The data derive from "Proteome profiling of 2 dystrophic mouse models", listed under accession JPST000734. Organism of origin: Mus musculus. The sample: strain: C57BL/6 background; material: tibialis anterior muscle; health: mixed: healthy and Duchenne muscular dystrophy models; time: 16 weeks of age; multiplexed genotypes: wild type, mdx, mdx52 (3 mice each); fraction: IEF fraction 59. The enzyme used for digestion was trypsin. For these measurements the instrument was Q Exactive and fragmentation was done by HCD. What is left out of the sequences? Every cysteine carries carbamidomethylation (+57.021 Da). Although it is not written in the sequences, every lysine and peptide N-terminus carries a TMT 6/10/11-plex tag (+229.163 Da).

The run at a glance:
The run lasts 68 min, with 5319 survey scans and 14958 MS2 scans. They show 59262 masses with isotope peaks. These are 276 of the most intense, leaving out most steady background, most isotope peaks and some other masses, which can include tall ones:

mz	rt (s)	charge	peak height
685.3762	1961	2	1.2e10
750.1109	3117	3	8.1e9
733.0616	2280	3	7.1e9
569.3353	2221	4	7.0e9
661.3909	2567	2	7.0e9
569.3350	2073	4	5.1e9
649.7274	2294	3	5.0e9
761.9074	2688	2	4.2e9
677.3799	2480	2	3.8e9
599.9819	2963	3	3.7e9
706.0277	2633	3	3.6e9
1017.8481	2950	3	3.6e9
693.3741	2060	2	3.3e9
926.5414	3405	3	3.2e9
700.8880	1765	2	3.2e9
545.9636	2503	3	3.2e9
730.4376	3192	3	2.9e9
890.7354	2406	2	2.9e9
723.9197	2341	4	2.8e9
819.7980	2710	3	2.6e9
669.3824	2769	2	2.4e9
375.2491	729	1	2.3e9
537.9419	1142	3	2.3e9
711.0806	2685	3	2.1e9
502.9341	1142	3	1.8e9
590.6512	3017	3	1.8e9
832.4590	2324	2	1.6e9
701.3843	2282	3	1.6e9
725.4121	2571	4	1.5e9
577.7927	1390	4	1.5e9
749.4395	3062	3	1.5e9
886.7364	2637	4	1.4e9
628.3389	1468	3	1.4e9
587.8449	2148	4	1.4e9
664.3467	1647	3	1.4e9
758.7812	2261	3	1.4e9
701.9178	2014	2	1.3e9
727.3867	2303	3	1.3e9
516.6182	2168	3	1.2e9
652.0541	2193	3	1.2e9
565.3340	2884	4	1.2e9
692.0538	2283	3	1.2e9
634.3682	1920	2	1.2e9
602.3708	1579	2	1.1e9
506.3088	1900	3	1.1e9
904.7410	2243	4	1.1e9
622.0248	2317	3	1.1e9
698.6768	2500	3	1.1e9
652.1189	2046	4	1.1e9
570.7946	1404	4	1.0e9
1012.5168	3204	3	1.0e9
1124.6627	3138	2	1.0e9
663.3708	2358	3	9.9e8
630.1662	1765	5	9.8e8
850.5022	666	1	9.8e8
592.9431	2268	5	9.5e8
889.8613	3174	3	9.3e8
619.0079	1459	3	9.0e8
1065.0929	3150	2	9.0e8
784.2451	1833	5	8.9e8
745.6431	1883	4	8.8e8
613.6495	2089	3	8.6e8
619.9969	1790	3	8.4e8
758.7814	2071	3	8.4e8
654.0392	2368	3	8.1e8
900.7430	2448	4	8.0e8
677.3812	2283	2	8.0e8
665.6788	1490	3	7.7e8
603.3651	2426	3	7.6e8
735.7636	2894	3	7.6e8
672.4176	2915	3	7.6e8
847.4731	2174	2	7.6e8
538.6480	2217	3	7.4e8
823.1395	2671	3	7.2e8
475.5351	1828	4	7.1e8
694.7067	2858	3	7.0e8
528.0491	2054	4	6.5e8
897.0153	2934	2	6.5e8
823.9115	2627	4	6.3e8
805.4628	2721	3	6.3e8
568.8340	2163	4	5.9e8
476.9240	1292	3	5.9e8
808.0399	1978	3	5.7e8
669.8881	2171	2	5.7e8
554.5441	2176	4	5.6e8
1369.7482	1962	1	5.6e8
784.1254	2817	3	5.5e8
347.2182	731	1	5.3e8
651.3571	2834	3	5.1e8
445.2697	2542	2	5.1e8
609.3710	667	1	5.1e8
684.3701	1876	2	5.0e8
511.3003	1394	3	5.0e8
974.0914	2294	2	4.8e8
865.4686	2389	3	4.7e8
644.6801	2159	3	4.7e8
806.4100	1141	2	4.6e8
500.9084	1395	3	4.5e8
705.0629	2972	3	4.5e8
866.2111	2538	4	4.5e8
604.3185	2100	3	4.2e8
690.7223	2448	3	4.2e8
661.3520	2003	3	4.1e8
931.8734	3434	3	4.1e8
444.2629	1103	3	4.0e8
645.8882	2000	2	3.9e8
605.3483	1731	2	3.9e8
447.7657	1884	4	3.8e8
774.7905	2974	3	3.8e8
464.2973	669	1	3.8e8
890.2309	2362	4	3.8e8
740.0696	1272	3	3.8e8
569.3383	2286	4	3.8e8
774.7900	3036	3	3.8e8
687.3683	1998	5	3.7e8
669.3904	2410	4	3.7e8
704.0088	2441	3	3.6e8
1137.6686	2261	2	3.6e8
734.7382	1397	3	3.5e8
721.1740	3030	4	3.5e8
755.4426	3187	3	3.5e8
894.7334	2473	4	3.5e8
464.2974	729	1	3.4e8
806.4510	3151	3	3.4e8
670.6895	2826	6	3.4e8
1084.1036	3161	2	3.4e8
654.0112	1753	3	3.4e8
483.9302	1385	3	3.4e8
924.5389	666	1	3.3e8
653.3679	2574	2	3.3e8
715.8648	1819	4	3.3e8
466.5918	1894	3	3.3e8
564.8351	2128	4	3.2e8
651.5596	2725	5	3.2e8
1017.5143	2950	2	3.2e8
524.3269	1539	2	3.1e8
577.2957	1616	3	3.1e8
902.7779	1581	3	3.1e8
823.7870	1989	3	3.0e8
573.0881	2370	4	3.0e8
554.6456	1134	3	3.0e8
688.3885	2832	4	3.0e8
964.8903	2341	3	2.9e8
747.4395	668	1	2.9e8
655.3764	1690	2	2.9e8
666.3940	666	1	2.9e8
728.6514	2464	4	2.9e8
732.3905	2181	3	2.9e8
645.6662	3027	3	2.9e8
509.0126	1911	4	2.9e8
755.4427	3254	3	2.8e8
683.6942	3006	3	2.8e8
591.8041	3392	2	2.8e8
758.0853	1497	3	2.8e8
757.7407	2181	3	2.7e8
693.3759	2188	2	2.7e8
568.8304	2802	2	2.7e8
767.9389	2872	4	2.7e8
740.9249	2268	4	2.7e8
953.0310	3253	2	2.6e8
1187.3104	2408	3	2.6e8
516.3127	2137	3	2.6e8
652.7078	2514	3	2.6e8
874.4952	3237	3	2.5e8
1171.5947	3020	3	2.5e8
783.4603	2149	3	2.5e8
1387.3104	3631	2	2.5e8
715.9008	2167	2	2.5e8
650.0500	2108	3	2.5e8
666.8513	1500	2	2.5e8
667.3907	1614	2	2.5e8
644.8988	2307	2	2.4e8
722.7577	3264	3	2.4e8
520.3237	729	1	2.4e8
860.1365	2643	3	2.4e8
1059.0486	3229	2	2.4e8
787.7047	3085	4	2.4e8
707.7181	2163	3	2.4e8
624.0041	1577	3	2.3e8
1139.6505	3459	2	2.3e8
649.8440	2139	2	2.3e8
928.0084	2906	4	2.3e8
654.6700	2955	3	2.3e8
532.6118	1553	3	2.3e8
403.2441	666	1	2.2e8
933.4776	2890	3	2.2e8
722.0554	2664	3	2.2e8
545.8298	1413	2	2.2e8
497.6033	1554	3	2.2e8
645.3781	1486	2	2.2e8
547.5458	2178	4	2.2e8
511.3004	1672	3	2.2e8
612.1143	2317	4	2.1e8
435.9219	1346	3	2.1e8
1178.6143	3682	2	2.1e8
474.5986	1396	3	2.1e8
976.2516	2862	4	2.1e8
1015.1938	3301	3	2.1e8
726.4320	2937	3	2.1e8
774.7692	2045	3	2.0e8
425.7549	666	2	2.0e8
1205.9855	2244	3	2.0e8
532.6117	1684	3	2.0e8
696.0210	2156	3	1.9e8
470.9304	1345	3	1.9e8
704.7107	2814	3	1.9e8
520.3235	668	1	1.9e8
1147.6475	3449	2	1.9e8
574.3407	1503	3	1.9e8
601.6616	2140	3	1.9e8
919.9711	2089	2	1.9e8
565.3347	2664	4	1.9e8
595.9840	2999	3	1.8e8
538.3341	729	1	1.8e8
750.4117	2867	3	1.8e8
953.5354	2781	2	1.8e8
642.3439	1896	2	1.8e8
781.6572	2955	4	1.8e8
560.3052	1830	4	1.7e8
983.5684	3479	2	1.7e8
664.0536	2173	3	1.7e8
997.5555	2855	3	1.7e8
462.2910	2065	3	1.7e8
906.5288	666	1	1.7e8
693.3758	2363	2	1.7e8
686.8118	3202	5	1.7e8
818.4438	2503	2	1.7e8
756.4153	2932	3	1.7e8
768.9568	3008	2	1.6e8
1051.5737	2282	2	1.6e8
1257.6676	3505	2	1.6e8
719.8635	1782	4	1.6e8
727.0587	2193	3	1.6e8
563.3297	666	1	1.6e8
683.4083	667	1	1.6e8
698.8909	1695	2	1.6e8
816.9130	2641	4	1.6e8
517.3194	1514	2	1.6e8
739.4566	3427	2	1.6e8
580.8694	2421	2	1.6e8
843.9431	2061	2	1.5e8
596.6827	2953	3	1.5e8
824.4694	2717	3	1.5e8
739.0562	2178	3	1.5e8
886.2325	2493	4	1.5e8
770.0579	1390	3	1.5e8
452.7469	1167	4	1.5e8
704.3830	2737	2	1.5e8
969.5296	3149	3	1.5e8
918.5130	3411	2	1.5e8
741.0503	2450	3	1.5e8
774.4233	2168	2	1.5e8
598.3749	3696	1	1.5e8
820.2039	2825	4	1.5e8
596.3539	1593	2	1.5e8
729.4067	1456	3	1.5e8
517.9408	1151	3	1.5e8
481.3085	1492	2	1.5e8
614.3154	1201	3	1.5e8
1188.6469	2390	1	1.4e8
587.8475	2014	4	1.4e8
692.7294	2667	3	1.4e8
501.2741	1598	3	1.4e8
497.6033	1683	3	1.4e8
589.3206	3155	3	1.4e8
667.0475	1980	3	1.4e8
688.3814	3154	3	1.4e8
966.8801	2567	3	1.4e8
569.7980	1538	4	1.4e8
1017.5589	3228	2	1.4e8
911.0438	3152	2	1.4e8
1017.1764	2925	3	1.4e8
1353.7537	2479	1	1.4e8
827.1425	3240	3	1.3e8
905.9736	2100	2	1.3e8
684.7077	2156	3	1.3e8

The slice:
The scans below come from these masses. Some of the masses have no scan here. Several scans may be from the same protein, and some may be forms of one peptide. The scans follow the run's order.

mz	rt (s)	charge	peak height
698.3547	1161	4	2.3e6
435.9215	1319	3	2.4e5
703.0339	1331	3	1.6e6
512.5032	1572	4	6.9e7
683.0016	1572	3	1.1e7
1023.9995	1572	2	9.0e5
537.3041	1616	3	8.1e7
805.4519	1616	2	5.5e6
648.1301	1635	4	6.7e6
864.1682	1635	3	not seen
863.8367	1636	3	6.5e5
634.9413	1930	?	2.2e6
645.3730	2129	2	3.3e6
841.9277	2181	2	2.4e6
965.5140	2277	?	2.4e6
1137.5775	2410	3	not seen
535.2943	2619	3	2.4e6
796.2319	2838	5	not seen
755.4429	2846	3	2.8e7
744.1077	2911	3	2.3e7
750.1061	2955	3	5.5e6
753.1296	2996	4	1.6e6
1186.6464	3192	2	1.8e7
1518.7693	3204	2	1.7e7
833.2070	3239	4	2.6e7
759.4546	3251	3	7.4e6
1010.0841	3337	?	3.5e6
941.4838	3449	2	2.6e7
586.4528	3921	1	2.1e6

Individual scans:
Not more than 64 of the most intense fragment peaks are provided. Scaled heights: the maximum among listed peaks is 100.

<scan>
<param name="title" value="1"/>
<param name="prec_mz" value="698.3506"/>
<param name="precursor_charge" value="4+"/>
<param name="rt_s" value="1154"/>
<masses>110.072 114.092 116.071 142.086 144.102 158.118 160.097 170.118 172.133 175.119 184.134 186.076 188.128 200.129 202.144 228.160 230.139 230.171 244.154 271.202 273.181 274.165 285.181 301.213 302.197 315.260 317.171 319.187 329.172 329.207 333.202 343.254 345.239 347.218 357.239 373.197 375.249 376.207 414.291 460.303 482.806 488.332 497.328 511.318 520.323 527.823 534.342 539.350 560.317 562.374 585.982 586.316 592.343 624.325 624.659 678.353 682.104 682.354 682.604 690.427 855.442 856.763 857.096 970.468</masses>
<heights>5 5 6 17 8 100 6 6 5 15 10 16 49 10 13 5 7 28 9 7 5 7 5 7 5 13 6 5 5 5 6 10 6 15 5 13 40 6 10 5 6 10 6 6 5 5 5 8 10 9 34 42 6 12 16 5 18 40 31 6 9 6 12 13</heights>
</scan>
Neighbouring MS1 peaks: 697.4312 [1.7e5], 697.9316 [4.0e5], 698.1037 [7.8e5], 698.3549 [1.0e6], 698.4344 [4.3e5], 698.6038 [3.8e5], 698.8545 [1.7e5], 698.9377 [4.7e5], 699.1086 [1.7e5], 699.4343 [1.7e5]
Best hit: IAM[Oxidation]EN[Deamidated]DDGRTEEEKHSAVQR [outside chance, 35%]
Protein: Ataxin-2-like protein (Atxn2l, Q7TQH0), if the peptide is right
Fragment matches: {"110.072": "immonium H", "175.119": "y1", "230.171": "intact tag", "315.260": "a1", "343.254": "b1", "414.291": "b2", "497.328": "b3-CH4SO", "527.823": "y7^2+", "560.317": "y5", "585.982": "y13^3+", "586.316": "y13^3+ M+1", "592.343": "y8^2+", "624.325": "y14^3+", "624.659": "y14^3+ M+1", "682.354": "p-CH4SO^4+", "682.604": "p-CH4SO^4+ M+1"}

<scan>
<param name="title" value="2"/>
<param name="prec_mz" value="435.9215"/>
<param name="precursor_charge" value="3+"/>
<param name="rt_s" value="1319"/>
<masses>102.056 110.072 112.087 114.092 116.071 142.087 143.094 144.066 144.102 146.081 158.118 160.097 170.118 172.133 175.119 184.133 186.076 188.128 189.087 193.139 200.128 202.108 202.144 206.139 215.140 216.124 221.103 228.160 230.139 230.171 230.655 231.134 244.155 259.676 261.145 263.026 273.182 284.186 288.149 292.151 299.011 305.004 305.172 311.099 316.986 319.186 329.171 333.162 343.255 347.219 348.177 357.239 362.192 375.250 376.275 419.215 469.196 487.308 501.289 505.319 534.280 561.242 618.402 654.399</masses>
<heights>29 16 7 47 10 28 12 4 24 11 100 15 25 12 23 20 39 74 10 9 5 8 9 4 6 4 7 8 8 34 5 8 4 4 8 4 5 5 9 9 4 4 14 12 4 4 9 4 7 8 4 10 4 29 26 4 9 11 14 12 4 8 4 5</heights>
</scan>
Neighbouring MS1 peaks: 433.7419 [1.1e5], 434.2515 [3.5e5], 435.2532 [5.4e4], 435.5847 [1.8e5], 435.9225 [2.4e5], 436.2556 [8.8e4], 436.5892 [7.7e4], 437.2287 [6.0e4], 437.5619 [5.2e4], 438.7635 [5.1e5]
Best hit: not identified

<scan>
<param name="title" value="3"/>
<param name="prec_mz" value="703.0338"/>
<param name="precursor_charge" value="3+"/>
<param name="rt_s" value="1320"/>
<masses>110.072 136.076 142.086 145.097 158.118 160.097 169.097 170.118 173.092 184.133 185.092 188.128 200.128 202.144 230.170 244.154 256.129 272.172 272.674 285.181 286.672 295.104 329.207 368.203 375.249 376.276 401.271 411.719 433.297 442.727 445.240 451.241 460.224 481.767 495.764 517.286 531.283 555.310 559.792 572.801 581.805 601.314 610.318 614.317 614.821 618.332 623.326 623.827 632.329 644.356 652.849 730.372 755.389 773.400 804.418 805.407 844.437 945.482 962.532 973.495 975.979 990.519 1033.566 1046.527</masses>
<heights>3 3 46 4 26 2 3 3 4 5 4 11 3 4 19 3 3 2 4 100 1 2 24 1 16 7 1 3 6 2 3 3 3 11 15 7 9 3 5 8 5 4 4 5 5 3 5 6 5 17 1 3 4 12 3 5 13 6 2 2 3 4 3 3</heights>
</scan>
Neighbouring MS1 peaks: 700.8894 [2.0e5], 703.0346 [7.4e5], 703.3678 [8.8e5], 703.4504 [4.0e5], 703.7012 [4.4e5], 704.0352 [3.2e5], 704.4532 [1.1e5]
Best hit: VGTCHSMAASRSTRVTR with an M+1 precursor [outside chance, 20%]; alternatively IEEEM[Oxidation]LALQNERTER with an M+1 precursor [outside chance, 15%]
Fragment matches (top candidate): {"110.072": "immonium H", "481.767": "y8^2+", "517.286": "y9^2+", "618.332": "y11^2+", "730.372": "y13^2+", "962.532": "y8", "1033.566": "y9"}

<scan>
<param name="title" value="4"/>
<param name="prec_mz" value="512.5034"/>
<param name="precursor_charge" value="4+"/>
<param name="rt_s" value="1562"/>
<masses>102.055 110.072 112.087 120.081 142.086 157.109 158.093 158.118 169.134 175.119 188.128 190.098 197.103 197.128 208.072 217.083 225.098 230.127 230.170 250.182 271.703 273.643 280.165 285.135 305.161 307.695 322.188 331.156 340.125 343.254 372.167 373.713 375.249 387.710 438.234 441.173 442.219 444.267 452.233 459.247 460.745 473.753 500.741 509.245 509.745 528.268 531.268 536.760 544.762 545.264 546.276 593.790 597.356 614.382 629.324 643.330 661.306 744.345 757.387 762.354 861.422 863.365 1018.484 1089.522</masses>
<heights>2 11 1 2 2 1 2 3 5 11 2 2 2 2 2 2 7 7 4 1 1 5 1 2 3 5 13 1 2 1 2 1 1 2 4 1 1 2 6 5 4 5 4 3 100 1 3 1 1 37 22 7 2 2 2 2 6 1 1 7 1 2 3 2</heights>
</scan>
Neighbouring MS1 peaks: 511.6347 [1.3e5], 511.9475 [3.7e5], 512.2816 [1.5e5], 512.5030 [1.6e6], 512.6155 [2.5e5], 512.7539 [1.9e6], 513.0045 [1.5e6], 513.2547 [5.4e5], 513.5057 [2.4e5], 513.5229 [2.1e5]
Best hit: LRDCEDAPVTDSHFR [secure, 99%]
Protein: Cartilage intermediate layer protein 2 (Cilp2, D3Z7H8)
Fragment matches: {"102.055": "immonium E", "110.072": "immonium H", "112.087": "immonium R-NH3", "120.081": "immonium F", "157.109": "y1-H2O", "158.093": "y1-NH3", "169.134": "internal PV-CO", "175.119": "y1", "197.103": "internal SH-CO", "197.128": "internal PV", "217.083": "internal TD", "225.098": "internal SH", "230.127": "y3^2+", "230.170": "intact tag", "250.182": "b2^2+", "273.643": "y4^2+", "285.135": "internal HF", "305.161": "y2-NH3", "307.695": "b3^2+", "322.188": "y2", "331.156": "y5^2+", "340.125": "internal DSH", "343.254": "b1", "372.167": "internal SHF", "387.710": "b4^2+", "441.173": "internal TDSH", "442.219": "y3-NH3", "452.233": "b5^2+", "459.247": "y3", "500.741": "b6-H2O^2+", "509.745": "b6^2+", "528.268": "y4-H2O", "545.264": "b7^2+", "546.276": "y4", "593.790": "b8^2+", "597.356": "b3-NH3", "614.382": "b3", "643.330": "b9^2+", "661.306": "y5", "744.345": "y6-H2O", "757.387": "b4-NH3", "762.354": "y6", "861.422": "y7", "1018.484": "b6", "1089.522": "b7"}

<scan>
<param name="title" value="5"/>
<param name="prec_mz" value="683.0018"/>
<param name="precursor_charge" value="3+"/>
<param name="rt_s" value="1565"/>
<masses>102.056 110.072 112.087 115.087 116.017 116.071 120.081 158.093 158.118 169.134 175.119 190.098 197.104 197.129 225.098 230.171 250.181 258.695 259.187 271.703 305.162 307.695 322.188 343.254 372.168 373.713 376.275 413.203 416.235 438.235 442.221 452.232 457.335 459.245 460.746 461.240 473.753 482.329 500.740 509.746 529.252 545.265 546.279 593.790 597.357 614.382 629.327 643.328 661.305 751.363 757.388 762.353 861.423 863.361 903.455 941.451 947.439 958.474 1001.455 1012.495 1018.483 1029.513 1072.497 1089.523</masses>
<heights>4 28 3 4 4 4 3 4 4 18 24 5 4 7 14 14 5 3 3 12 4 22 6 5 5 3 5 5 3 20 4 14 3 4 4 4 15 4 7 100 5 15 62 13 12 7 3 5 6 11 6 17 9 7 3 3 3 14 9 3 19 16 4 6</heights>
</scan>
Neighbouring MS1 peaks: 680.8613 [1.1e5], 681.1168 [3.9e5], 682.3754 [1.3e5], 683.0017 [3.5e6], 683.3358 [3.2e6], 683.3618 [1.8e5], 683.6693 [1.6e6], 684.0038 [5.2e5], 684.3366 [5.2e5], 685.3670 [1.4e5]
The same neutral mass as scan 4, at another charge and at about the same time. The peaks in common include that scan's b9^2+, y1, y2, y3, y4, y5, y6 and y7.
Best hit: LRDCEDAPVTDSHFR [secure, 99%]
Protein: Cartilage intermediate layer protein 2 (Cilp2, D3Z7H8)
Fragment matches: {"102.056": "immonium E", "110.072": "immonium H", "112.087": "immonium R-NH3", "120.081": "immonium F", "158.093": "y1-NH3", "169.134": "internal PV-CO", "175.119": "y1", "197.104": "internal SH-CO", "197.129": "internal PV", "225.098": "internal SH", "230.171": "intact tag", "250.181": "b2^2+", "305.162": "y2-NH3", "307.695": "b3^2+", "322.188": "y2", "343.254": "b1", "372.168": "internal SHF", "413.203": "internal PVTD", "442.221": "y3-NH3", "452.232": "b5^2+", "459.245": "y3", "482.329": "b2-NH3", "500.740": "b6-H2O^2+", "509.746": "b6^2+", "529.252": "y4-NH3", "545.265": "b7^2+", "546.279": "y4", "593.790": "b8^2+", "597.357": "b3-NH3", "614.382": "b3", "643.328": "b9^2+", "661.305": "y5", "751.363": "b11^2+", "757.388": "b4-NH3", "762.353": "y6", "861.423": "y7", "903.455": "b5", "941.451": "y8-NH3", "958.474": "y8", "1001.455": "b6-NH3", "1012.495": "y9-NH3", "1018.483": "b6", "1029.513": "y9", "1072.497": "b7-NH3", "1089.523": "b7"}

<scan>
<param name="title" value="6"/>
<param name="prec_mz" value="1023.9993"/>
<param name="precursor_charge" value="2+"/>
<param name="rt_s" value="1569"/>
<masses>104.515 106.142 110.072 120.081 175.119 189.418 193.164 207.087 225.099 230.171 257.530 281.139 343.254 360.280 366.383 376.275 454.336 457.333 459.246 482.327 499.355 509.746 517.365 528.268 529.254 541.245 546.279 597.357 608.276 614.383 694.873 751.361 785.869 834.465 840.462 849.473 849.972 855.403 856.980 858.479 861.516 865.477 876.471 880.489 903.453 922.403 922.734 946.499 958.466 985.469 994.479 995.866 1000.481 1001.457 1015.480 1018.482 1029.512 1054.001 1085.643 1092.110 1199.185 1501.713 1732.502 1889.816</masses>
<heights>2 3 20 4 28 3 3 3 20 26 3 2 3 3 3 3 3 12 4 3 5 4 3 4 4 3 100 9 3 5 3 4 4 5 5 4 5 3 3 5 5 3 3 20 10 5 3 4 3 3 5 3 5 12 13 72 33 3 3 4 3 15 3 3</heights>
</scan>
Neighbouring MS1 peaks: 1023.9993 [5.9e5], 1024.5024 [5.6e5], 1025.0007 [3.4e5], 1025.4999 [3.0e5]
The same neutral mass as scan 4, at another charge and at about the same time. Shared peaks include scan 4's b1, b3, b6, y1, y3 and y4.
Best hit: LRDCEDAPVTDSHFR [secure, 99%]
Protein: Cartilage intermediate layer protein 2 (Cilp2, D3Z7H8)
Fragment matches: {"110.072": "immonium H", "120.081": "immonium F", "175.119": "y1", "207.087": "internal SH-H2O", "225.099": "internal SH", "230.171": "intact tag", "343.254": "b1", "459.246": "y3", "482.327": "b2-NH3", "499.355": "b2", "528.268": "y4-H2O", "529.254": "y4-NH3", "546.279": "y4", "597.357": "b3-NH3", "614.383": "b3", "751.361": "b11^2+", "785.869": "b12-H2O^2+", "903.453": "b5", "958.466": "y8", "1000.481": "b6-H2O", "1001.457": "b6-NH3", "1015.480": "p-NH3^2+", "1018.482": "b6", "1029.512": "y9", "1501.713": "b11"}

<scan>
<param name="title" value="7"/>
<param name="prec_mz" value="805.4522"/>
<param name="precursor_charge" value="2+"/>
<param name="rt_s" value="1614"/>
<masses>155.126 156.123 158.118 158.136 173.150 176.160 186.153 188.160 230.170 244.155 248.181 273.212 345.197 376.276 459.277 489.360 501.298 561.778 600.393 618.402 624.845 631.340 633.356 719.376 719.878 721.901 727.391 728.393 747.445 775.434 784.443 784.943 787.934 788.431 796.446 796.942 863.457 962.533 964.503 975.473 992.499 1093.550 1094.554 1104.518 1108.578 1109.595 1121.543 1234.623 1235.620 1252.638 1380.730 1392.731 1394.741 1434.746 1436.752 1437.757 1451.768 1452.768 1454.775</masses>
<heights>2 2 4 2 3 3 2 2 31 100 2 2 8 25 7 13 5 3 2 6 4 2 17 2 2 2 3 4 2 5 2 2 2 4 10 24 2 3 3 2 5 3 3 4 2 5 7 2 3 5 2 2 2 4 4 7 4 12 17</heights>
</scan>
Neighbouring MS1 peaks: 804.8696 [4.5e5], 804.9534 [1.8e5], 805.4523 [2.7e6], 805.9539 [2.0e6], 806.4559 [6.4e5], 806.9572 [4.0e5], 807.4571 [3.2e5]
Best hit: DRFSQEEIK [secure, 99%]
Protein: Myosin regulatory light chain 11 (Myl11, P97457)
Fragment matches: {"230.170": "intact tag", "345.197": "b1", "376.276": "y1", "489.360": "y2", "501.298": "b2", "600.393": "y3-H2O", "618.402": "y3", "624.845": "y8-NH3^2+", "631.340": "b3-NH3", "633.356": "y8^2+", "747.445": "y4", "796.446": "p-H2O^2+", "796.942": "p-NH3^2+", "863.457": "b5", "962.533": "y6", "964.503": "a6", "975.473": "b6-NH3", "992.499": "b6", "1093.550": "a7", "1094.554": "a7 M+1", "1104.518": "b7-NH3", "1109.595": "y7", "1121.543": "b7", "1234.623": "b8", "1235.620": "b8 M+1"}

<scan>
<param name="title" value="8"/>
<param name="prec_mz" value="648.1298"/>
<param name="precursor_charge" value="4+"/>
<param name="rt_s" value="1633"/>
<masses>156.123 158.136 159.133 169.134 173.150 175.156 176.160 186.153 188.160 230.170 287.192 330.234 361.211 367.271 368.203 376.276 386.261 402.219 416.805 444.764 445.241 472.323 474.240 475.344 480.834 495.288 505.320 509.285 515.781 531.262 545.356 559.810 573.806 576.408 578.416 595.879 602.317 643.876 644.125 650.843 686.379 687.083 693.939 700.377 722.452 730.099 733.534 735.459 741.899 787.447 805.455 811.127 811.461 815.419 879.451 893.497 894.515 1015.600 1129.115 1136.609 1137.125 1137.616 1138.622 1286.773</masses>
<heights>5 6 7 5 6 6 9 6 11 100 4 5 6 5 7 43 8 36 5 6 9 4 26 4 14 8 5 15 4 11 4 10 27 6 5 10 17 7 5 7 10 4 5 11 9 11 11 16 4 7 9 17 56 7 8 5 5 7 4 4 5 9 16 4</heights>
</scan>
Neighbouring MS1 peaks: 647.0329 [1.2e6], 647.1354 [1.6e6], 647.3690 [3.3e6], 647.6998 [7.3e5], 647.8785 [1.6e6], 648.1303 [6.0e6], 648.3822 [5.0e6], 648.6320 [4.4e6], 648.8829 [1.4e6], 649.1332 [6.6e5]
Best hit: GDEKEEGPVTEQVKK [secure, 99%]
Protein: Ataxin-2-like protein (Atxn2l, Q7TQH0)
Fragment matches: {"230.170": "intact tag", "287.192": "b1", "367.271": "y2^2+", "376.276": "y1", "402.219": "b2", "416.805": "y3^2+", "444.764": "b4^2+", "472.323": "y4-NH3^2+", "480.834": "y4^2+", "509.285": "b5^2+", "531.262": "b3", "545.356": "y5^2+", "573.806": "b6^2+", "595.879": "y6^2+", "602.317": "b7^2+", "643.876": "p-NH3^4+", "644.125": "p-NH3^4+ M+1", "650.843": "b8^2+", "687.083": "y12^3+", "693.939": "y8^2+", "700.377": "b9^2+", "722.452": "y9^2+", "730.099": "y13^3+", "733.534": "y2", "741.899": "b10-H2O^2+", "815.419": "b11^2+", "879.451": "b12^2+"}

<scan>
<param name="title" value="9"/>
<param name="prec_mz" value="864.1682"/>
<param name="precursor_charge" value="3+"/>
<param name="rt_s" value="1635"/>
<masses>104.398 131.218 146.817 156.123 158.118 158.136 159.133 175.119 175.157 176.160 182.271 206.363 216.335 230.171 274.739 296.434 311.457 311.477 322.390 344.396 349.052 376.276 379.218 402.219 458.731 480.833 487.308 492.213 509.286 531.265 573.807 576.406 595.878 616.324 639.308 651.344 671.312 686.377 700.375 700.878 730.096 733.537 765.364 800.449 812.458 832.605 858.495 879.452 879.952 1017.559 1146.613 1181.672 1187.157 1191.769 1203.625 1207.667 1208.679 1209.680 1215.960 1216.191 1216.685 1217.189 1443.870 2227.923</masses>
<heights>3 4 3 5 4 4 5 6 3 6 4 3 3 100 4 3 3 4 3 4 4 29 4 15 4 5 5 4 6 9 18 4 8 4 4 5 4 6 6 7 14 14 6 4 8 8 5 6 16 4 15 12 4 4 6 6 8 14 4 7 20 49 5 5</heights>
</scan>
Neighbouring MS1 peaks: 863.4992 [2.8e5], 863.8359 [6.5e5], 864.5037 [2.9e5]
Best hit: GDEKEEGPVTEQVKK with an M+1 precursor [secure, 99%]
Protein: Ataxin-2-like protein (Atxn2l, Q7TQH0)
Fragment matches: {"230.171": "intact tag", "376.276": "y1", "402.219": "b2", "480.833": "y4^2+", "509.286": "b5^2+", "531.265": "b3", "573.807": "b6^2+", "595.878": "y6^2+", "700.375": "b9^2+", "700.878": "b9^2+ M+1", "730.096": "y13^3+", "733.537": "y2", "832.605": "y3", "879.452": "b12^2+", "879.952": "b12^2+ M+1", "1017.559": "b5", "1146.613": "b6", "1203.625": "b7"}

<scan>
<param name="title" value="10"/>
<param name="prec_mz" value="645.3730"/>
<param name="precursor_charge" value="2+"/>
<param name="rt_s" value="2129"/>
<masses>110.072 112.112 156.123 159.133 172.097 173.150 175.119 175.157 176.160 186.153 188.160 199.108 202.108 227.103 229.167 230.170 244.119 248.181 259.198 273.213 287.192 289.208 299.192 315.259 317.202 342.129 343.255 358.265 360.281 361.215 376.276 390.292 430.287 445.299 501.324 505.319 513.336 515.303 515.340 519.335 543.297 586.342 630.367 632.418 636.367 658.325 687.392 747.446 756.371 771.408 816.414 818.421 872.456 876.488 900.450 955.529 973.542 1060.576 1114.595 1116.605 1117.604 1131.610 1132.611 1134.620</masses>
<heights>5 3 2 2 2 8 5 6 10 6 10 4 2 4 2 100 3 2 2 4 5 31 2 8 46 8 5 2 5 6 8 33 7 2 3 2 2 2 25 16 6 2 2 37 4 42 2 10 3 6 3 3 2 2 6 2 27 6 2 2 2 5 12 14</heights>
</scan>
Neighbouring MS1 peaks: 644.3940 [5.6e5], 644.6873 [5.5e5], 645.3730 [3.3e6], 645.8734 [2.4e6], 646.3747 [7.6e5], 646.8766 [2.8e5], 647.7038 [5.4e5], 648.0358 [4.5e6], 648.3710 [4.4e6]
Best hit: SPEDLE[Methyl]K [probable, 90%]
Protein: Glucose-6-phosphate isomerase (Gpi, P06745) (or a close relative)
Fragment matches: {"199.108": "internal PE-CO", "227.103": "internal PE", "230.170": "intact tag", "289.208": "a1", "317.202": "b1", "342.129": "internal PED", "358.265": "y1-H2O", "376.276": "y1", "501.324": "y2-H2O", "515.303": "a3", "519.335": "y2", "543.297": "b3", "632.418": "y3", "636.367": "p-H2O^2+", "658.325": "b4", "747.446": "y4", "771.408": "b5", "876.488": "y5", "955.529": "y6-H2O", "973.542": "y6"}

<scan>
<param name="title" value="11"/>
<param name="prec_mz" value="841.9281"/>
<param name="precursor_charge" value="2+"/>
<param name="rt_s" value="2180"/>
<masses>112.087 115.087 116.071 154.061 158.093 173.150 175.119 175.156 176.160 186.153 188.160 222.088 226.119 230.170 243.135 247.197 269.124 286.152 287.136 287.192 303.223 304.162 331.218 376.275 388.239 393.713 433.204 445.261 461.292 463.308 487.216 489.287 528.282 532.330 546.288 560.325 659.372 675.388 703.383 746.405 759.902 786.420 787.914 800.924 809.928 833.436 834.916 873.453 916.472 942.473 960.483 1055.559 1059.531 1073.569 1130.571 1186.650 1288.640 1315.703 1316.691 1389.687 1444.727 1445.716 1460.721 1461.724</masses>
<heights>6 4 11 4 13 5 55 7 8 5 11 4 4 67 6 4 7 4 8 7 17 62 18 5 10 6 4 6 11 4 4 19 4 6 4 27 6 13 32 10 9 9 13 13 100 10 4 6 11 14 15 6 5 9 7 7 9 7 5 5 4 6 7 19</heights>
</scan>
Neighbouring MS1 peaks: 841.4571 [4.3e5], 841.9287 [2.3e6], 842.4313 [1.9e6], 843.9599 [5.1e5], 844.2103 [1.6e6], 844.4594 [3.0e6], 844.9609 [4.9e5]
Best hit: TGTAE[Methyl]M[Oxidation]SSILEER [probable, 90%]
Protein: ATP synthase F(1) complex subunit alpha, mitochondrial (Atp5f1a, Q03265)
Fragment matches: {"112.087": "immonium R-NH3", "158.093": "y1-NH3", "175.119": "y1", "230.170": "intact tag", "286.152": "y2-H2O", "287.136": "y2-NH3", "303.223": "a1", "304.162": "y2", "331.218": "b1", "388.239": "b2", "433.204": "y3", "461.292": "a3", "489.287": "b3", "528.282": "y4-H2O", "532.330": "a4", "546.288": "y4", "560.325": "b4", "659.372": "y5", "675.388": "a5", "703.383": "b5", "746.405": "y6", "786.420": "b6-CH4SO", "809.928": "p-CH4SO^2+", "833.436": "y7", "873.453": "b7-CH4SO", "916.472": "y8-CH4SO", "960.483": "b8-CH4SO", "1059.531": "y9-CH4SO", "1073.569": "b9-CH4SO", "1130.571": "y10-CH4SO", "1186.650": "b10-CH4SO", "1288.640": "y12-CH4SO", "1315.703": "b11-CH4SO"}

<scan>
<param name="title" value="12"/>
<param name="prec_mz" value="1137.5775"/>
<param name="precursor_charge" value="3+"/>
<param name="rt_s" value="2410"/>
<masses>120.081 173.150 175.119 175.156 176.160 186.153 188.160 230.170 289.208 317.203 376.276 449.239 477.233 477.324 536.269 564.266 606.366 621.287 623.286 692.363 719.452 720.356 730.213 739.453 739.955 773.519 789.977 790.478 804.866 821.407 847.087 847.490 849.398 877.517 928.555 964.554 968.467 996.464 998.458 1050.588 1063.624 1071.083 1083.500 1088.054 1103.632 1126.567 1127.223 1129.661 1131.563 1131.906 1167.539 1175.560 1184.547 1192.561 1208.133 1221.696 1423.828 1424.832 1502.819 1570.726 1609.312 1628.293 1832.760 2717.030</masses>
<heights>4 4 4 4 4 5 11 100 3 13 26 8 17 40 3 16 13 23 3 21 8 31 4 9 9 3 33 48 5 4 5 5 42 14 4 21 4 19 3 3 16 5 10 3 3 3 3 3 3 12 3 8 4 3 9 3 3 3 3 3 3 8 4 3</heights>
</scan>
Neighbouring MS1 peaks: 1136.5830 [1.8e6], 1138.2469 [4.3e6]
Best hit: SCSGVEFSTSGSSNTDTGKVSGTLETK [secure, 99%]
Protein: Non-selective voltage-gated ion channel VDAC2 (Vdac2, Q60930)
Fragment matches: {"120.081": "immonium F", "230.170": "intact tag", "289.208": "a1", "317.203": "b1", "376.276": "y1", "449.239": "a2", "477.233": "b2", "477.324": "y2", "536.269": "a3", "564.266": "b3", "606.366": "y3", "621.287": "b4", "692.363": "a5", "719.452": "y4", "720.356": "b5", "739.453": "y10^2+", "739.955": "y10^2+ M+1", "789.977": "y11^2+", "790.478": "y11^2+ M+1", "821.407": "a6", "847.490": "y12^2+", "849.398": "b6", "877.517": "y6", "964.554": "y7", "968.467": "a7", "996.464": "b7", "1063.624": "y8", "1083.500": "b8", "1131.906": "p-NH3^3+", "1184.547": "b9", "1208.133": "y20^2+"}

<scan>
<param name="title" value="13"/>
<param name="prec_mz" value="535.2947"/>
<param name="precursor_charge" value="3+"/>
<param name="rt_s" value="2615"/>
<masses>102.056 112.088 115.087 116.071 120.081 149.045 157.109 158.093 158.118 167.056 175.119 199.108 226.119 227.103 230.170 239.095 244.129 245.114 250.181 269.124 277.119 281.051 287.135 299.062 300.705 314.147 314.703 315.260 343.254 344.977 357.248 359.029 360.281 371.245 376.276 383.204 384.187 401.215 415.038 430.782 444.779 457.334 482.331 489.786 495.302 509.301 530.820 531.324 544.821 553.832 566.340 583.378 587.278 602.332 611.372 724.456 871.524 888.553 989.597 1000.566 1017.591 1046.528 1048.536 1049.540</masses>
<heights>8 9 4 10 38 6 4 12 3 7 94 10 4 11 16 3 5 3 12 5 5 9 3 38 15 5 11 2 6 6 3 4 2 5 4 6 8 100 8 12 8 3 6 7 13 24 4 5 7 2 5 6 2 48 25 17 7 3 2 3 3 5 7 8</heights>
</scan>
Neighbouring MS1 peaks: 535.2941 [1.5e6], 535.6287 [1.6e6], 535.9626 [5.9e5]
Best hit: LRELFEADPER [secure, 99%]
Protein: Glucose-6-phosphate isomerase (Gpi, P06745)
Fragment matches: {"102.056": "immonium E", "112.088": "immonium R-NH3", "120.081": "immonium F", "157.109": "y1-H2O", "158.093": "y1-NH3", "175.119": "y1", "199.108": "internal PE-CO", "227.103": "internal PE", "230.170": "intact tag", "250.181": "b2^2+", "277.119": "internal FE", "287.135": "y2-NH3", "314.703": "b3^2+", "315.260": "a1", "343.254": "b1", "371.245": "b4^2+", "383.204": "y3-H2O", "384.187": "y3-NH3", "401.215": "y3", "444.779": "b5^2+", "482.331": "b2-NH3", "509.301": "b6^2+", "544.821": "b7^2+", "587.278": "y5", "602.332": "b8^2+", "611.372": "b3-NH3", "724.456": "b4-NH3", "871.524": "b5-NH3", "888.553": "b5", "989.597": "a6", "1000.566": "b6-NH3", "1017.591": "b6"}

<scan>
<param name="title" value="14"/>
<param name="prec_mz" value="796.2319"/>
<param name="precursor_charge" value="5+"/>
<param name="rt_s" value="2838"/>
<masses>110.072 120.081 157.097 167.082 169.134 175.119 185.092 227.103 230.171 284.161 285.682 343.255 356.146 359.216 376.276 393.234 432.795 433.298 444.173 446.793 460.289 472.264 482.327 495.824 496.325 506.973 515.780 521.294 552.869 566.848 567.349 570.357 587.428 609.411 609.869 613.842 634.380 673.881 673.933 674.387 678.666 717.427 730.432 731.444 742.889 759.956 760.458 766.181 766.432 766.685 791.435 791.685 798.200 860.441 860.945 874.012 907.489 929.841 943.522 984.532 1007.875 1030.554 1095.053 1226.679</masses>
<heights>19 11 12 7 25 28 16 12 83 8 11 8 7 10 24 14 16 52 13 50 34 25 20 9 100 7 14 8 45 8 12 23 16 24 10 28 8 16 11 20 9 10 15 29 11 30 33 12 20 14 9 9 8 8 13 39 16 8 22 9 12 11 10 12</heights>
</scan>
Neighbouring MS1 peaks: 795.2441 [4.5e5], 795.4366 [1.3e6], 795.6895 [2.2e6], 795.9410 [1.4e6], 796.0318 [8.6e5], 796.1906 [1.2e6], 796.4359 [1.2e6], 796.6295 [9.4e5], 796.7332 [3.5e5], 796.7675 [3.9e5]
Best hit: KPAHVILEDGIDPVPSSGDSFEPVSPEFHGK with an M+2 precursor [secure, 99%]
Protein: ABC-type organic anion transporter ABCA8B (Abca8b, Q8K440)
Fragment matches: {"110.072": "immonium H", "120.081": "immonium F", "157.097": "internal PS-CO", "167.082": "internal PS-H2O", "185.092": "internal PS", "227.103": "internal EP", "230.171": "intact tag", "284.161": "internal VPS", "285.682": "y3^2+", "359.216": "y4^2+", "376.276": "y1", "433.298": "y2", "444.173": "internal PSSGD", "446.793": "b4^2+", "472.264": "y6^2+", "496.325": "b5^2+", "506.973": "b10^3+", "515.780": "y7^2+", "552.869": "b6^2+", "570.357": "y3", "587.428": "b1", "609.411": "b7^2+", "613.842": "y9^2+", "673.933": "b8^2+", "717.427": "y4", "731.444": "b9^2+", "742.889": "y11-H2O^2+", "759.956": "b10^2+", "760.458": "b10^2+ M+1", "874.012": "b12^2+", "943.522": "y6", "1030.554": "y7", "1226.679": "y9"}

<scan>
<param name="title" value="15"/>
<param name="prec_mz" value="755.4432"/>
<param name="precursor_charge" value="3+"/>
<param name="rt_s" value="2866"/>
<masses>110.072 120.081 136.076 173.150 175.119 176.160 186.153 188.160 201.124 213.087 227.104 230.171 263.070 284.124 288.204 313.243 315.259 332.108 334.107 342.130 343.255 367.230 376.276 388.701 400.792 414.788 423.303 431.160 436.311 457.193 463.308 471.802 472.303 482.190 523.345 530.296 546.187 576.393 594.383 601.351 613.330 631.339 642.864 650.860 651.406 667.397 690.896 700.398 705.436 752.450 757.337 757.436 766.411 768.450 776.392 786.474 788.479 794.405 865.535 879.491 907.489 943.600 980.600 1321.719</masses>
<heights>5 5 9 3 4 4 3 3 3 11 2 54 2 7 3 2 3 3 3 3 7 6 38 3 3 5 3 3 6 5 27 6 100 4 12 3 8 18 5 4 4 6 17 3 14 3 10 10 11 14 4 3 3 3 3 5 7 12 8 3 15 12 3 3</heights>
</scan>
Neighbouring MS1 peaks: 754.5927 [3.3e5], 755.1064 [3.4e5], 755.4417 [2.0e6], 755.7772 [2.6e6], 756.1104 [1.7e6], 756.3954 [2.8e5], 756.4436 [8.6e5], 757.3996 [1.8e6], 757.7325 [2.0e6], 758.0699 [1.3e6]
Best hit: LKGADP[Oxidation]EDVITGAFK [uncertain, 40%]
Protein: Myosin regulatory light chain 11 (Myl11, P97457), if the peptide is right
Fragment matches: {"120.081": "immonium F", "230.171": "intact tag", "315.259": "a1", "343.255": "b1", "376.276": "y1", "414.788": "b4^2+", "457.193": "internal P[Oxidation]EDV", "472.303": "b5^2+", "523.345": "y2", "594.383": "y3", "601.351": "internal KGAD", "650.860": "b8^2+", "651.406": "y4", "700.398": "b9^2+", "752.450": "y5", "865.535": "y6", "943.600": "b5", "1321.719": "y10"}

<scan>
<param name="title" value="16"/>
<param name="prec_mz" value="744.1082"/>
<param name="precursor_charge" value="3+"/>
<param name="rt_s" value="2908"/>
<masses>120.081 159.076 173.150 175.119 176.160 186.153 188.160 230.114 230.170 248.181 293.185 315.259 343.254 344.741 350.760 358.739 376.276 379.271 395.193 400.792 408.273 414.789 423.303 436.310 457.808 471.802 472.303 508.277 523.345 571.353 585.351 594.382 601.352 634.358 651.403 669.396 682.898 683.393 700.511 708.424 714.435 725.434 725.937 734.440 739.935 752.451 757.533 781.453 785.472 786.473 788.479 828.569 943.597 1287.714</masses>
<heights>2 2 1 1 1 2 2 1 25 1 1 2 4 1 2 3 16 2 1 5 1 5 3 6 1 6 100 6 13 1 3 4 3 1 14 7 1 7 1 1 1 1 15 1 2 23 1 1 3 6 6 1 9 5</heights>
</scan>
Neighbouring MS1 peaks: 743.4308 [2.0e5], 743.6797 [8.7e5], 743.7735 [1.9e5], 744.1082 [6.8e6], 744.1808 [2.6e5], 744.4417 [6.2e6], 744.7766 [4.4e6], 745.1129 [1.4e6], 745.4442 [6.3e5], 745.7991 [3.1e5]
Best hit: LKGADPED[Dehydrated]VITGAFK [probable, 85%]
Protein: Myosin regulatory light chain 11 (Myl11, P97457)
Fragment matches: {"120.081": "immonium F", "159.076": "internal TG", "230.114": "internal TGA", "230.170": "intact tag", "315.259": "a1", "343.254": "b1", "350.760": "b2^2+", "376.276": "y1", "379.271": "b3^2+", "414.789": "b4^2+", "472.303": "b5^2+", "523.345": "y2", "585.351": "b7^2+", "594.382": "y3", "601.352": "internal KGAD", "651.403": "y4", "683.393": "b9^2+", "700.511": "b2", "734.440": "y5-H2O", "739.935": "b10^2+", "752.451": "y5", "757.533": "b3", "781.453": "b11-H2O^2+", "828.569": "b4", "943.597": "b5", "1287.714": "y10"}

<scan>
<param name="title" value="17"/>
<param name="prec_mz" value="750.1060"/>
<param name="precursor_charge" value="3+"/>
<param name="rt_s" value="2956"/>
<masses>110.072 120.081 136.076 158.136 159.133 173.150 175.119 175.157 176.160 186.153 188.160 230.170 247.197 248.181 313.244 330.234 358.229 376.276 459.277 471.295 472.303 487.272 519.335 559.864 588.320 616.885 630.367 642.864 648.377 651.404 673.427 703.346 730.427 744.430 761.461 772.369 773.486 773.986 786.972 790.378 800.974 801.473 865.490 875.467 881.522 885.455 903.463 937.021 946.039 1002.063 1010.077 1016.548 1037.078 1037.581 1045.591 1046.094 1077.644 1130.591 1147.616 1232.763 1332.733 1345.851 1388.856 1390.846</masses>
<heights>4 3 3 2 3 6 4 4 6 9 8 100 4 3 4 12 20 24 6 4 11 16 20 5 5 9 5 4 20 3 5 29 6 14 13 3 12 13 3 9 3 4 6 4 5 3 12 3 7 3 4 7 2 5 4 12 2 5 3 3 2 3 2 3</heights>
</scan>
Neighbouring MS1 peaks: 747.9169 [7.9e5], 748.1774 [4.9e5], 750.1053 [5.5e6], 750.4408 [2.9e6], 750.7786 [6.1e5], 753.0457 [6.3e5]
Best hit: QETDSLLNKIEE[Methyl]K [probable, 90%]
Protein: Spermine synthase (Sms, P97355)
Fragment matches: {"230.170": "intact tag", "330.234": "a1", "358.229": "b1", "376.276": "y1", "459.277": "a2", "487.272": "b2", "519.335": "y2", "559.864": "y5^2+", "588.320": "b3", "616.885": "y6^2+", "630.367": "y3-H2O", "648.377": "y3", "673.427": "y7^2+", "703.346": "b4", "744.430": "b9^2+", "761.461": "y4", "772.369": "b5-H2O", "773.486": "y9^2+", "773.986": "y9^2+ M+1", "790.378": "b5", "800.974": "b10^2+", "801.473": "b10^2+ M+1", "865.490": "b11^2+", "875.467": "a6", "881.522": "y11^2+", "885.455": "b6-H2O", "903.463": "b6", "937.021": "b12^2+", "946.039": "y12^2+", "1016.548": "b7", "1130.591": "b8", "1232.763": "y6", "1345.851": "y7"}

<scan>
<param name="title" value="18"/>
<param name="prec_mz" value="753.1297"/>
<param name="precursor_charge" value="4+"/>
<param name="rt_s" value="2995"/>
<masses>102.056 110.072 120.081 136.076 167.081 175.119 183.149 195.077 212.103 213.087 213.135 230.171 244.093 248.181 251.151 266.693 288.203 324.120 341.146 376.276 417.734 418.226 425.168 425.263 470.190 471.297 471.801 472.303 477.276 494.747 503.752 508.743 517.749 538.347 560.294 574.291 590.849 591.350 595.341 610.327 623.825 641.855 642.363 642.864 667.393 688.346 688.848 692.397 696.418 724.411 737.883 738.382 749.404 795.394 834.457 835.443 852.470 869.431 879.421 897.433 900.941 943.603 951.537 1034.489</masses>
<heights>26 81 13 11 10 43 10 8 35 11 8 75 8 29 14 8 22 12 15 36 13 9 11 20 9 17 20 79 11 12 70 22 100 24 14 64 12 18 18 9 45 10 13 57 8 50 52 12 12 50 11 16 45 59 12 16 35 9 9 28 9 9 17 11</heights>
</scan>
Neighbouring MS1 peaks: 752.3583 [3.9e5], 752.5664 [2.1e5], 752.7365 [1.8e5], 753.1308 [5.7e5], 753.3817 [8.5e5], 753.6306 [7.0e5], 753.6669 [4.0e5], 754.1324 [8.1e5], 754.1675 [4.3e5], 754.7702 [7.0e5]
Best hit: GFSGW[Dioxidation]THLVEVDPNEEVQGEIHLR [probable, 85%]
Protein: Ras GTPase-activating protein 4 (Rasa4, Q6PFQ7)
Fragment matches: {"102.056": "immonium E", "110.072": "immonium H", "120.081": "immonium F", "175.119": "y1", "212.103": "internal PN", "213.087": "internal DP", "213.135": "y3^2+", "230.171": "intact tag", "244.093": "internal NE", "251.151": "internal HL", "288.203": "y2", "341.146": "internal PNE", "417.734": "y7-H2O^2+", "418.226": "y7-NH3^2+", "425.263": "y3", "470.190": "internal PNEE", "508.743": "b7-H2O^2+", "517.749": "b7^2+", "538.347": "y4", "574.291": "b8^2+", "623.825": "b9^2+", "667.393": "y5", "688.346": "b10^2+", "688.848": "b10^2+ M+1", "724.411": "y6", "737.883": "b11^2+", "738.382": "b11^2+ M+1", "795.394": "b12^2+", "834.457": "y7-H2O", "835.443": "y7-NH3", "852.470": "y7", "869.431": "a6", "879.421": "b6-H2O", "897.433": "b6", "900.941": "b14^2+", "951.537": "y8", "1034.489": "b7"}

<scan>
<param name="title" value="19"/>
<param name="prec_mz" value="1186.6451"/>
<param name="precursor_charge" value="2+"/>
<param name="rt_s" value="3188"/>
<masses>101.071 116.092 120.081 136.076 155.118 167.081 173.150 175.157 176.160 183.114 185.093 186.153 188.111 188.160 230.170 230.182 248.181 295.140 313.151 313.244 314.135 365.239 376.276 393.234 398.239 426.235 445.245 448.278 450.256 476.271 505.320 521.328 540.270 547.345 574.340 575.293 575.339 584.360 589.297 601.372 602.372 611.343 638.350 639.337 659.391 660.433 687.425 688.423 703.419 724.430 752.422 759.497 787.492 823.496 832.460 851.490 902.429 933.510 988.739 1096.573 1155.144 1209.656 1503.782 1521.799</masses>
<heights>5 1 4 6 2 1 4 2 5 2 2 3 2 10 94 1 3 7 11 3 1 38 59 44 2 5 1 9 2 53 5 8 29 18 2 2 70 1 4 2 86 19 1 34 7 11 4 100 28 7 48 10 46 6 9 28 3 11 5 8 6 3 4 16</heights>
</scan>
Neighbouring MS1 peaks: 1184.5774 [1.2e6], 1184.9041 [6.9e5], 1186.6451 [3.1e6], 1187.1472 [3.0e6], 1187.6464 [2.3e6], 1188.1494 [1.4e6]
Best hit: YM[Oxidation]VLVPSQLYTETPEK [secure, 99%]
Protein: Murinoglobulin-1 (Mug1, P28665) (or a close relative)
Fragment matches: {"101.071": "immonium Q", "136.076": "immonium Y", "167.081": "internal PS-H2O", "185.093": "internal PS", "230.170": "intact tag", "295.140": "internal PSQ-H2O", "313.151": "internal PSQ", "365.239": "a1", "376.276": "y1", "393.234": "b1", "426.235": "internal PSQL", "476.271": "b2-CH4SO", "505.320": "y2", "540.270": "b2", "575.339": "b3-CH4SO", "584.360": "y3-H2O", "589.297": "internal PSQLY", "602.372": "y3", "611.343": "a3", "639.337": "b3", "688.423": "b4-CH4SO", "703.419": "y4", "724.430": "a4", "752.422": "b4", "787.492": "b5-CH4SO", "823.496": "a5", "832.460": "y5", "851.490": "b5", "933.510": "y6", "1096.573": "y7", "1209.656": "y8", "1503.782": "y11-H2O", "1521.799": "y11"}

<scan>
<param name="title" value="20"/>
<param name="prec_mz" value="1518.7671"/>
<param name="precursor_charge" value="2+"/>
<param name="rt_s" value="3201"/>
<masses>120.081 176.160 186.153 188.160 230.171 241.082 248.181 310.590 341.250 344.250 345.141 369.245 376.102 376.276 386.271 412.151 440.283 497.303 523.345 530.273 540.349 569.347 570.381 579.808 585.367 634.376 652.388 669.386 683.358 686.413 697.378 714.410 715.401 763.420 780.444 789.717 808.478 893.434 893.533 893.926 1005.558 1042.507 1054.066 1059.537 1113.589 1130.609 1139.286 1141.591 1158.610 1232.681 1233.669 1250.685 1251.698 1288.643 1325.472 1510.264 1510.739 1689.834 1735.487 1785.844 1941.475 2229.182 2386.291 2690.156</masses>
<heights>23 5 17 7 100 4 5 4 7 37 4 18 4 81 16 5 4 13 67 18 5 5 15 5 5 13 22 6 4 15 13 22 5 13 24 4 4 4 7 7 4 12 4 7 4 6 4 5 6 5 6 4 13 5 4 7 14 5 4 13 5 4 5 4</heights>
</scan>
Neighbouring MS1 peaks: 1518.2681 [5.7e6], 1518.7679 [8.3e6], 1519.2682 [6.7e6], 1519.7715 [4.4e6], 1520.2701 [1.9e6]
Best hit: RAGAEGSSNVFSMFDQTQIQEFK with an M+1 precursor [probable, 95%]
Protein: Myosin regulatory light chain 11 (Myl11, P97457)
Fragment matches: {"120.081": "immonium F", "230.171": "intact tag", "345.141": "internal DQT", "376.276": "y1", "386.271": "b1", "440.283": "b2-NH3", "497.303": "b3-NH3", "523.345": "y2", "585.367": "b4", "634.376": "y3-H2O", "652.388": "y3", "686.413": "a5", "697.378": "b5-NH3", "714.410": "b5", "763.420": "y4-NH3", "780.444": "y4", "893.434": "b15^2+", "893.533": "y5", "1042.507": "b9-NH3", "1059.537": "b9", "1130.609": "a10", "1141.591": "b10-NH3", "1158.610": "b10", "1232.681": "y8-H2O", "1233.669": "y8-NH3", "1250.685": "y8", "1251.698": "y8 M+1", "1288.643": "b11-NH3", "1785.844": "b15"}

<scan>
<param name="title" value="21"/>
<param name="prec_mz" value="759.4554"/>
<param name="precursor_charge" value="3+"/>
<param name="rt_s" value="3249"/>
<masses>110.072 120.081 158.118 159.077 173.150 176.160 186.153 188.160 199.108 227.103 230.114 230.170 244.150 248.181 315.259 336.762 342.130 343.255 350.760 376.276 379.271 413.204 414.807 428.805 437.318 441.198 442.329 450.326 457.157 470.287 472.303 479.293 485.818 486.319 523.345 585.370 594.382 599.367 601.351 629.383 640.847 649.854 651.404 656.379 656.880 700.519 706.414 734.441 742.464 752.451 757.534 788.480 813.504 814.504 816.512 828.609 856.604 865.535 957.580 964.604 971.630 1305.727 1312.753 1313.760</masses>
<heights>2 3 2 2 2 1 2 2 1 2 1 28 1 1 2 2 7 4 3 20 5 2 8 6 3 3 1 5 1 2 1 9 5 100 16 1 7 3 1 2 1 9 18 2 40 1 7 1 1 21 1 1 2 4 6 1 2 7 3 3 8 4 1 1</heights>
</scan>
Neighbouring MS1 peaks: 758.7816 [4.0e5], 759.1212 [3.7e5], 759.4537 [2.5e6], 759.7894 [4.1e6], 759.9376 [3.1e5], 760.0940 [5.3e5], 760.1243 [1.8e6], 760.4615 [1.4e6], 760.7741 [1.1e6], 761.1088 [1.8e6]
Best hit: unassigned

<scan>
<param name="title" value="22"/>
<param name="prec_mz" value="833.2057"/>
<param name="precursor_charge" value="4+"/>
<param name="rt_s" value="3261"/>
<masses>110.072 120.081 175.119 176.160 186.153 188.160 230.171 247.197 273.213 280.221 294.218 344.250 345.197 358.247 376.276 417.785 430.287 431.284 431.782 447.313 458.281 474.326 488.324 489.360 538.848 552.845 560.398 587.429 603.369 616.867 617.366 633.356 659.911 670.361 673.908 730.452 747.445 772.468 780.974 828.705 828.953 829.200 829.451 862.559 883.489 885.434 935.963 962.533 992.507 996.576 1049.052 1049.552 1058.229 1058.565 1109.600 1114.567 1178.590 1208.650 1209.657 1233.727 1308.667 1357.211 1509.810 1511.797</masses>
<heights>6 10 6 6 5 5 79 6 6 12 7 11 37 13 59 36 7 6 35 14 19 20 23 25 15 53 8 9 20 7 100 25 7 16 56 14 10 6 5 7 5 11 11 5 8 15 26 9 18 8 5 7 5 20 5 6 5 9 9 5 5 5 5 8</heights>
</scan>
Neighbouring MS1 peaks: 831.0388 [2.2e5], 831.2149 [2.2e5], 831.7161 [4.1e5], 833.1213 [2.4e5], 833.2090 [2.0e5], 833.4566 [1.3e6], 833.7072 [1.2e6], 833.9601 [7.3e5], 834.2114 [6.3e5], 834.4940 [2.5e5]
Relative to scan 7, the neutral mass is about 1719.90 Da heavier. Recurring here: scan 7's y1, y2, y4, y6, y7 and y8^2+.
Best hit: KQFLEELLTTQCDRFSQEEIK [secure, 99%]
Protein: Myosin regulatory light chain 11 (Myl11, P97457)
Fragment matches: {"120.081": "immonium F", "230.171": "intact tag", "294.218": "b1^2+", "358.247": "b2^2+", "376.276": "y1", "431.782": "b3^2+", "488.324": "b4^2+", "489.360": "y2", "552.845": "b5^2+", "587.429": "b1", "617.366": "b6^2+", "633.356": "y8^2+", "673.908": "b7^2+", "730.452": "b8^2+", "747.445": "y4", "772.468": "b9-NH3^2+", "780.974": "b9^2+", "828.705": "p-H2O^4+", "828.953": "p-NH3^4+", "829.200": "p-NH3^4+ M+1", "829.451": "p-NH3^4+ M+2", "862.559": "b3", "885.434": "y12^2+", "935.963": "y13^2+", "962.533": "y6", "992.507": "y14^2+", "1049.052": "y15^2+", "1049.552": "y15^2+ M+1", "1109.600": "y7", "1233.727": "b6"}

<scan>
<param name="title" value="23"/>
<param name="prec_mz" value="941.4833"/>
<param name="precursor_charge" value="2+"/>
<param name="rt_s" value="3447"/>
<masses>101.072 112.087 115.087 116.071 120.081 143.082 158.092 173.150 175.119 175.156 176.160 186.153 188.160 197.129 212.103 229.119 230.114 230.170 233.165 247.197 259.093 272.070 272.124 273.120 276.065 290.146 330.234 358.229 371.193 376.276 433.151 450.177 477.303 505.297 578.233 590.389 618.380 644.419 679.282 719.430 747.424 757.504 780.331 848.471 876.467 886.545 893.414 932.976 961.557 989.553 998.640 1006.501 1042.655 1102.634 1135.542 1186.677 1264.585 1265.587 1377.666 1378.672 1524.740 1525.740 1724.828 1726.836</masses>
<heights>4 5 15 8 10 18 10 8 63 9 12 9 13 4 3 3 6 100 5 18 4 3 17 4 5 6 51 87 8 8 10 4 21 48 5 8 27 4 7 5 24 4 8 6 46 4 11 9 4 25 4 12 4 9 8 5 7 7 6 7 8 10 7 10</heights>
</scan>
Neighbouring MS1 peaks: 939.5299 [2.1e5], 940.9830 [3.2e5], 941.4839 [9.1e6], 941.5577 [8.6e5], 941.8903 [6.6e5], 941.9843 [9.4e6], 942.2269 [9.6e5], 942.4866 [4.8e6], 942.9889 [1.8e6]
Best hit: QFLEELLTTQCDR [secure, 99%]
Protein: Myosin regulatory light chain 11 (Myl11, P97457)
Fragment matches: {"101.072": "immonium Q", "112.087": "immonium R-NH3", "120.081": "immonium F", "158.092": "y1-NH3", "175.119": "y1", "212.103": "internal TQ-H2O", "230.114": "internal TQ", "230.170": "intact tag", "259.093": "internal EE", "273.120": "y2-NH3", "276.065": "internal CD", "290.146": "y2", "330.234": "a1", "358.229": "b1", "433.151": "y3-NH3", "450.177": "y3", "477.303": "a2", "505.297": "b2", "578.233": "y4", "590.389": "a3", "618.380": "b3", "679.282": "y5", "719.430": "a4", "747.424": "b4", "780.331": "y6", "848.471": "a5", "876.467": "b5", "893.414": "y7", "932.976": "p-NH3^2+", "961.557": "a6", "989.553": "b6", "1006.501": "y8", "1102.634": "b7", "1135.542": "y9", "1264.585": "y10", "1265.587": "y10 M+1", "1377.666": "y11", "1378.672": "y11 M+1", "1524.740": "y12", "1525.740": "y12 M+1"}

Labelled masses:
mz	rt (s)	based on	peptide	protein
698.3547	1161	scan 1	IAM[Oxidation]EN[Deamidated]DDGRTEEEKHSAVQR (only a guess)	Atxn2l, if the peptide is right
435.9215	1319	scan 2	not assigned	-
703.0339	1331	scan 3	VGTCHSMAASRSTRVTR with an M+1 precursor (only a guess)	-
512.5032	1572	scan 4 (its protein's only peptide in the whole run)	LRDCEDAPVTDSHFR	Cilp2 (rests on one peptide)
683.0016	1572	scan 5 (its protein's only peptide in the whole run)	LRDCEDAPVTDSHFR	Cilp2 (rests on one peptide)
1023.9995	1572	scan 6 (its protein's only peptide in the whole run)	LRDCEDAPVTDSHFR	Cilp2 (rests on one peptide)
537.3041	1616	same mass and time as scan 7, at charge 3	DRFSQEEIK	Myl11
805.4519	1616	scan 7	DRFSQEEIK	Myl11
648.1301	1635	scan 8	GDEKEEGPVTEQVKK	Atxn2l
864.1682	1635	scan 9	GDEKEEGPVTEQVKK with an M+1 precursor	Atxn2l
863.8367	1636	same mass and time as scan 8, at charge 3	GDEKEEGPVTEQVKK	Atxn2l
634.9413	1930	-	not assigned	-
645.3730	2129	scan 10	SPEDLE[Methyl]K	Gpi (or a close relative)
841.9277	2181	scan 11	TGTAE[Methyl]M[Oxidation]SSILEER	Atp5f1a
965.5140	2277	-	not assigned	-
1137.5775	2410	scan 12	SCSGVEFSTSGSSNTDTGKVSGTLETK	Vdac2
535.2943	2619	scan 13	LRELFEADPER	Gpi
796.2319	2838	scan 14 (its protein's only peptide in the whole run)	KPAHVILEDGIDPVPSSGDSFEPVSPEFHGK with an M+2 precursor	Abca8b (rests on one peptide)
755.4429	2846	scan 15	LKGADP[Oxidation]EDVITGAFK (only a guess)	Myl11, if the peptide is right
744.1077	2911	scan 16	LKGADPED[Dehydrated]VITGAFK	Myl11
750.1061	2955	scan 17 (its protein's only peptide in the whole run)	QETDSLLNKIEE[Methyl]K	Sms (rests on one peptide)
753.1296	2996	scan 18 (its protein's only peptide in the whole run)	GFSGW[Dioxidation]THLVEVDPNEEVQGEIHLR	Rasa4 (rests on one peptide)
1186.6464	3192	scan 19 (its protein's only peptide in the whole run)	YM[Oxidation]VLVPSQLYTETPEK	Mug1 (or a close relative) (rests on one peptide)
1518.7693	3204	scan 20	RAGAEGSSNVFSMFDQTQIQEFK with an M+1 precursor	Myl11
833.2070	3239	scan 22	KQFLEELLTTQCDRFSQEEIK	Myl11
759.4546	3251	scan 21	not assigned	-
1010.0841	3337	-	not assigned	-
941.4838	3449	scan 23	QFLEELLTTQCDR	Myl11
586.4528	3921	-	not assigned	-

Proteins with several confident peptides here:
- Scans 7, 16, 20, 22 and 23: 5 peptides of Myosin regulatory light chain 11 (Myl11, P97457). These scans cover residues 9-31, 91-105 and 117-137 of its 169 residues. Scan 15 may belong here too.
- Scans 10 and 13: 2 peptides of Glucose-6-phosphate isomerase (Gpi, P06745). These scans cover residues 26-36 and 455-461 of its 558 residues. 1 of the peptides could also come from a close relative.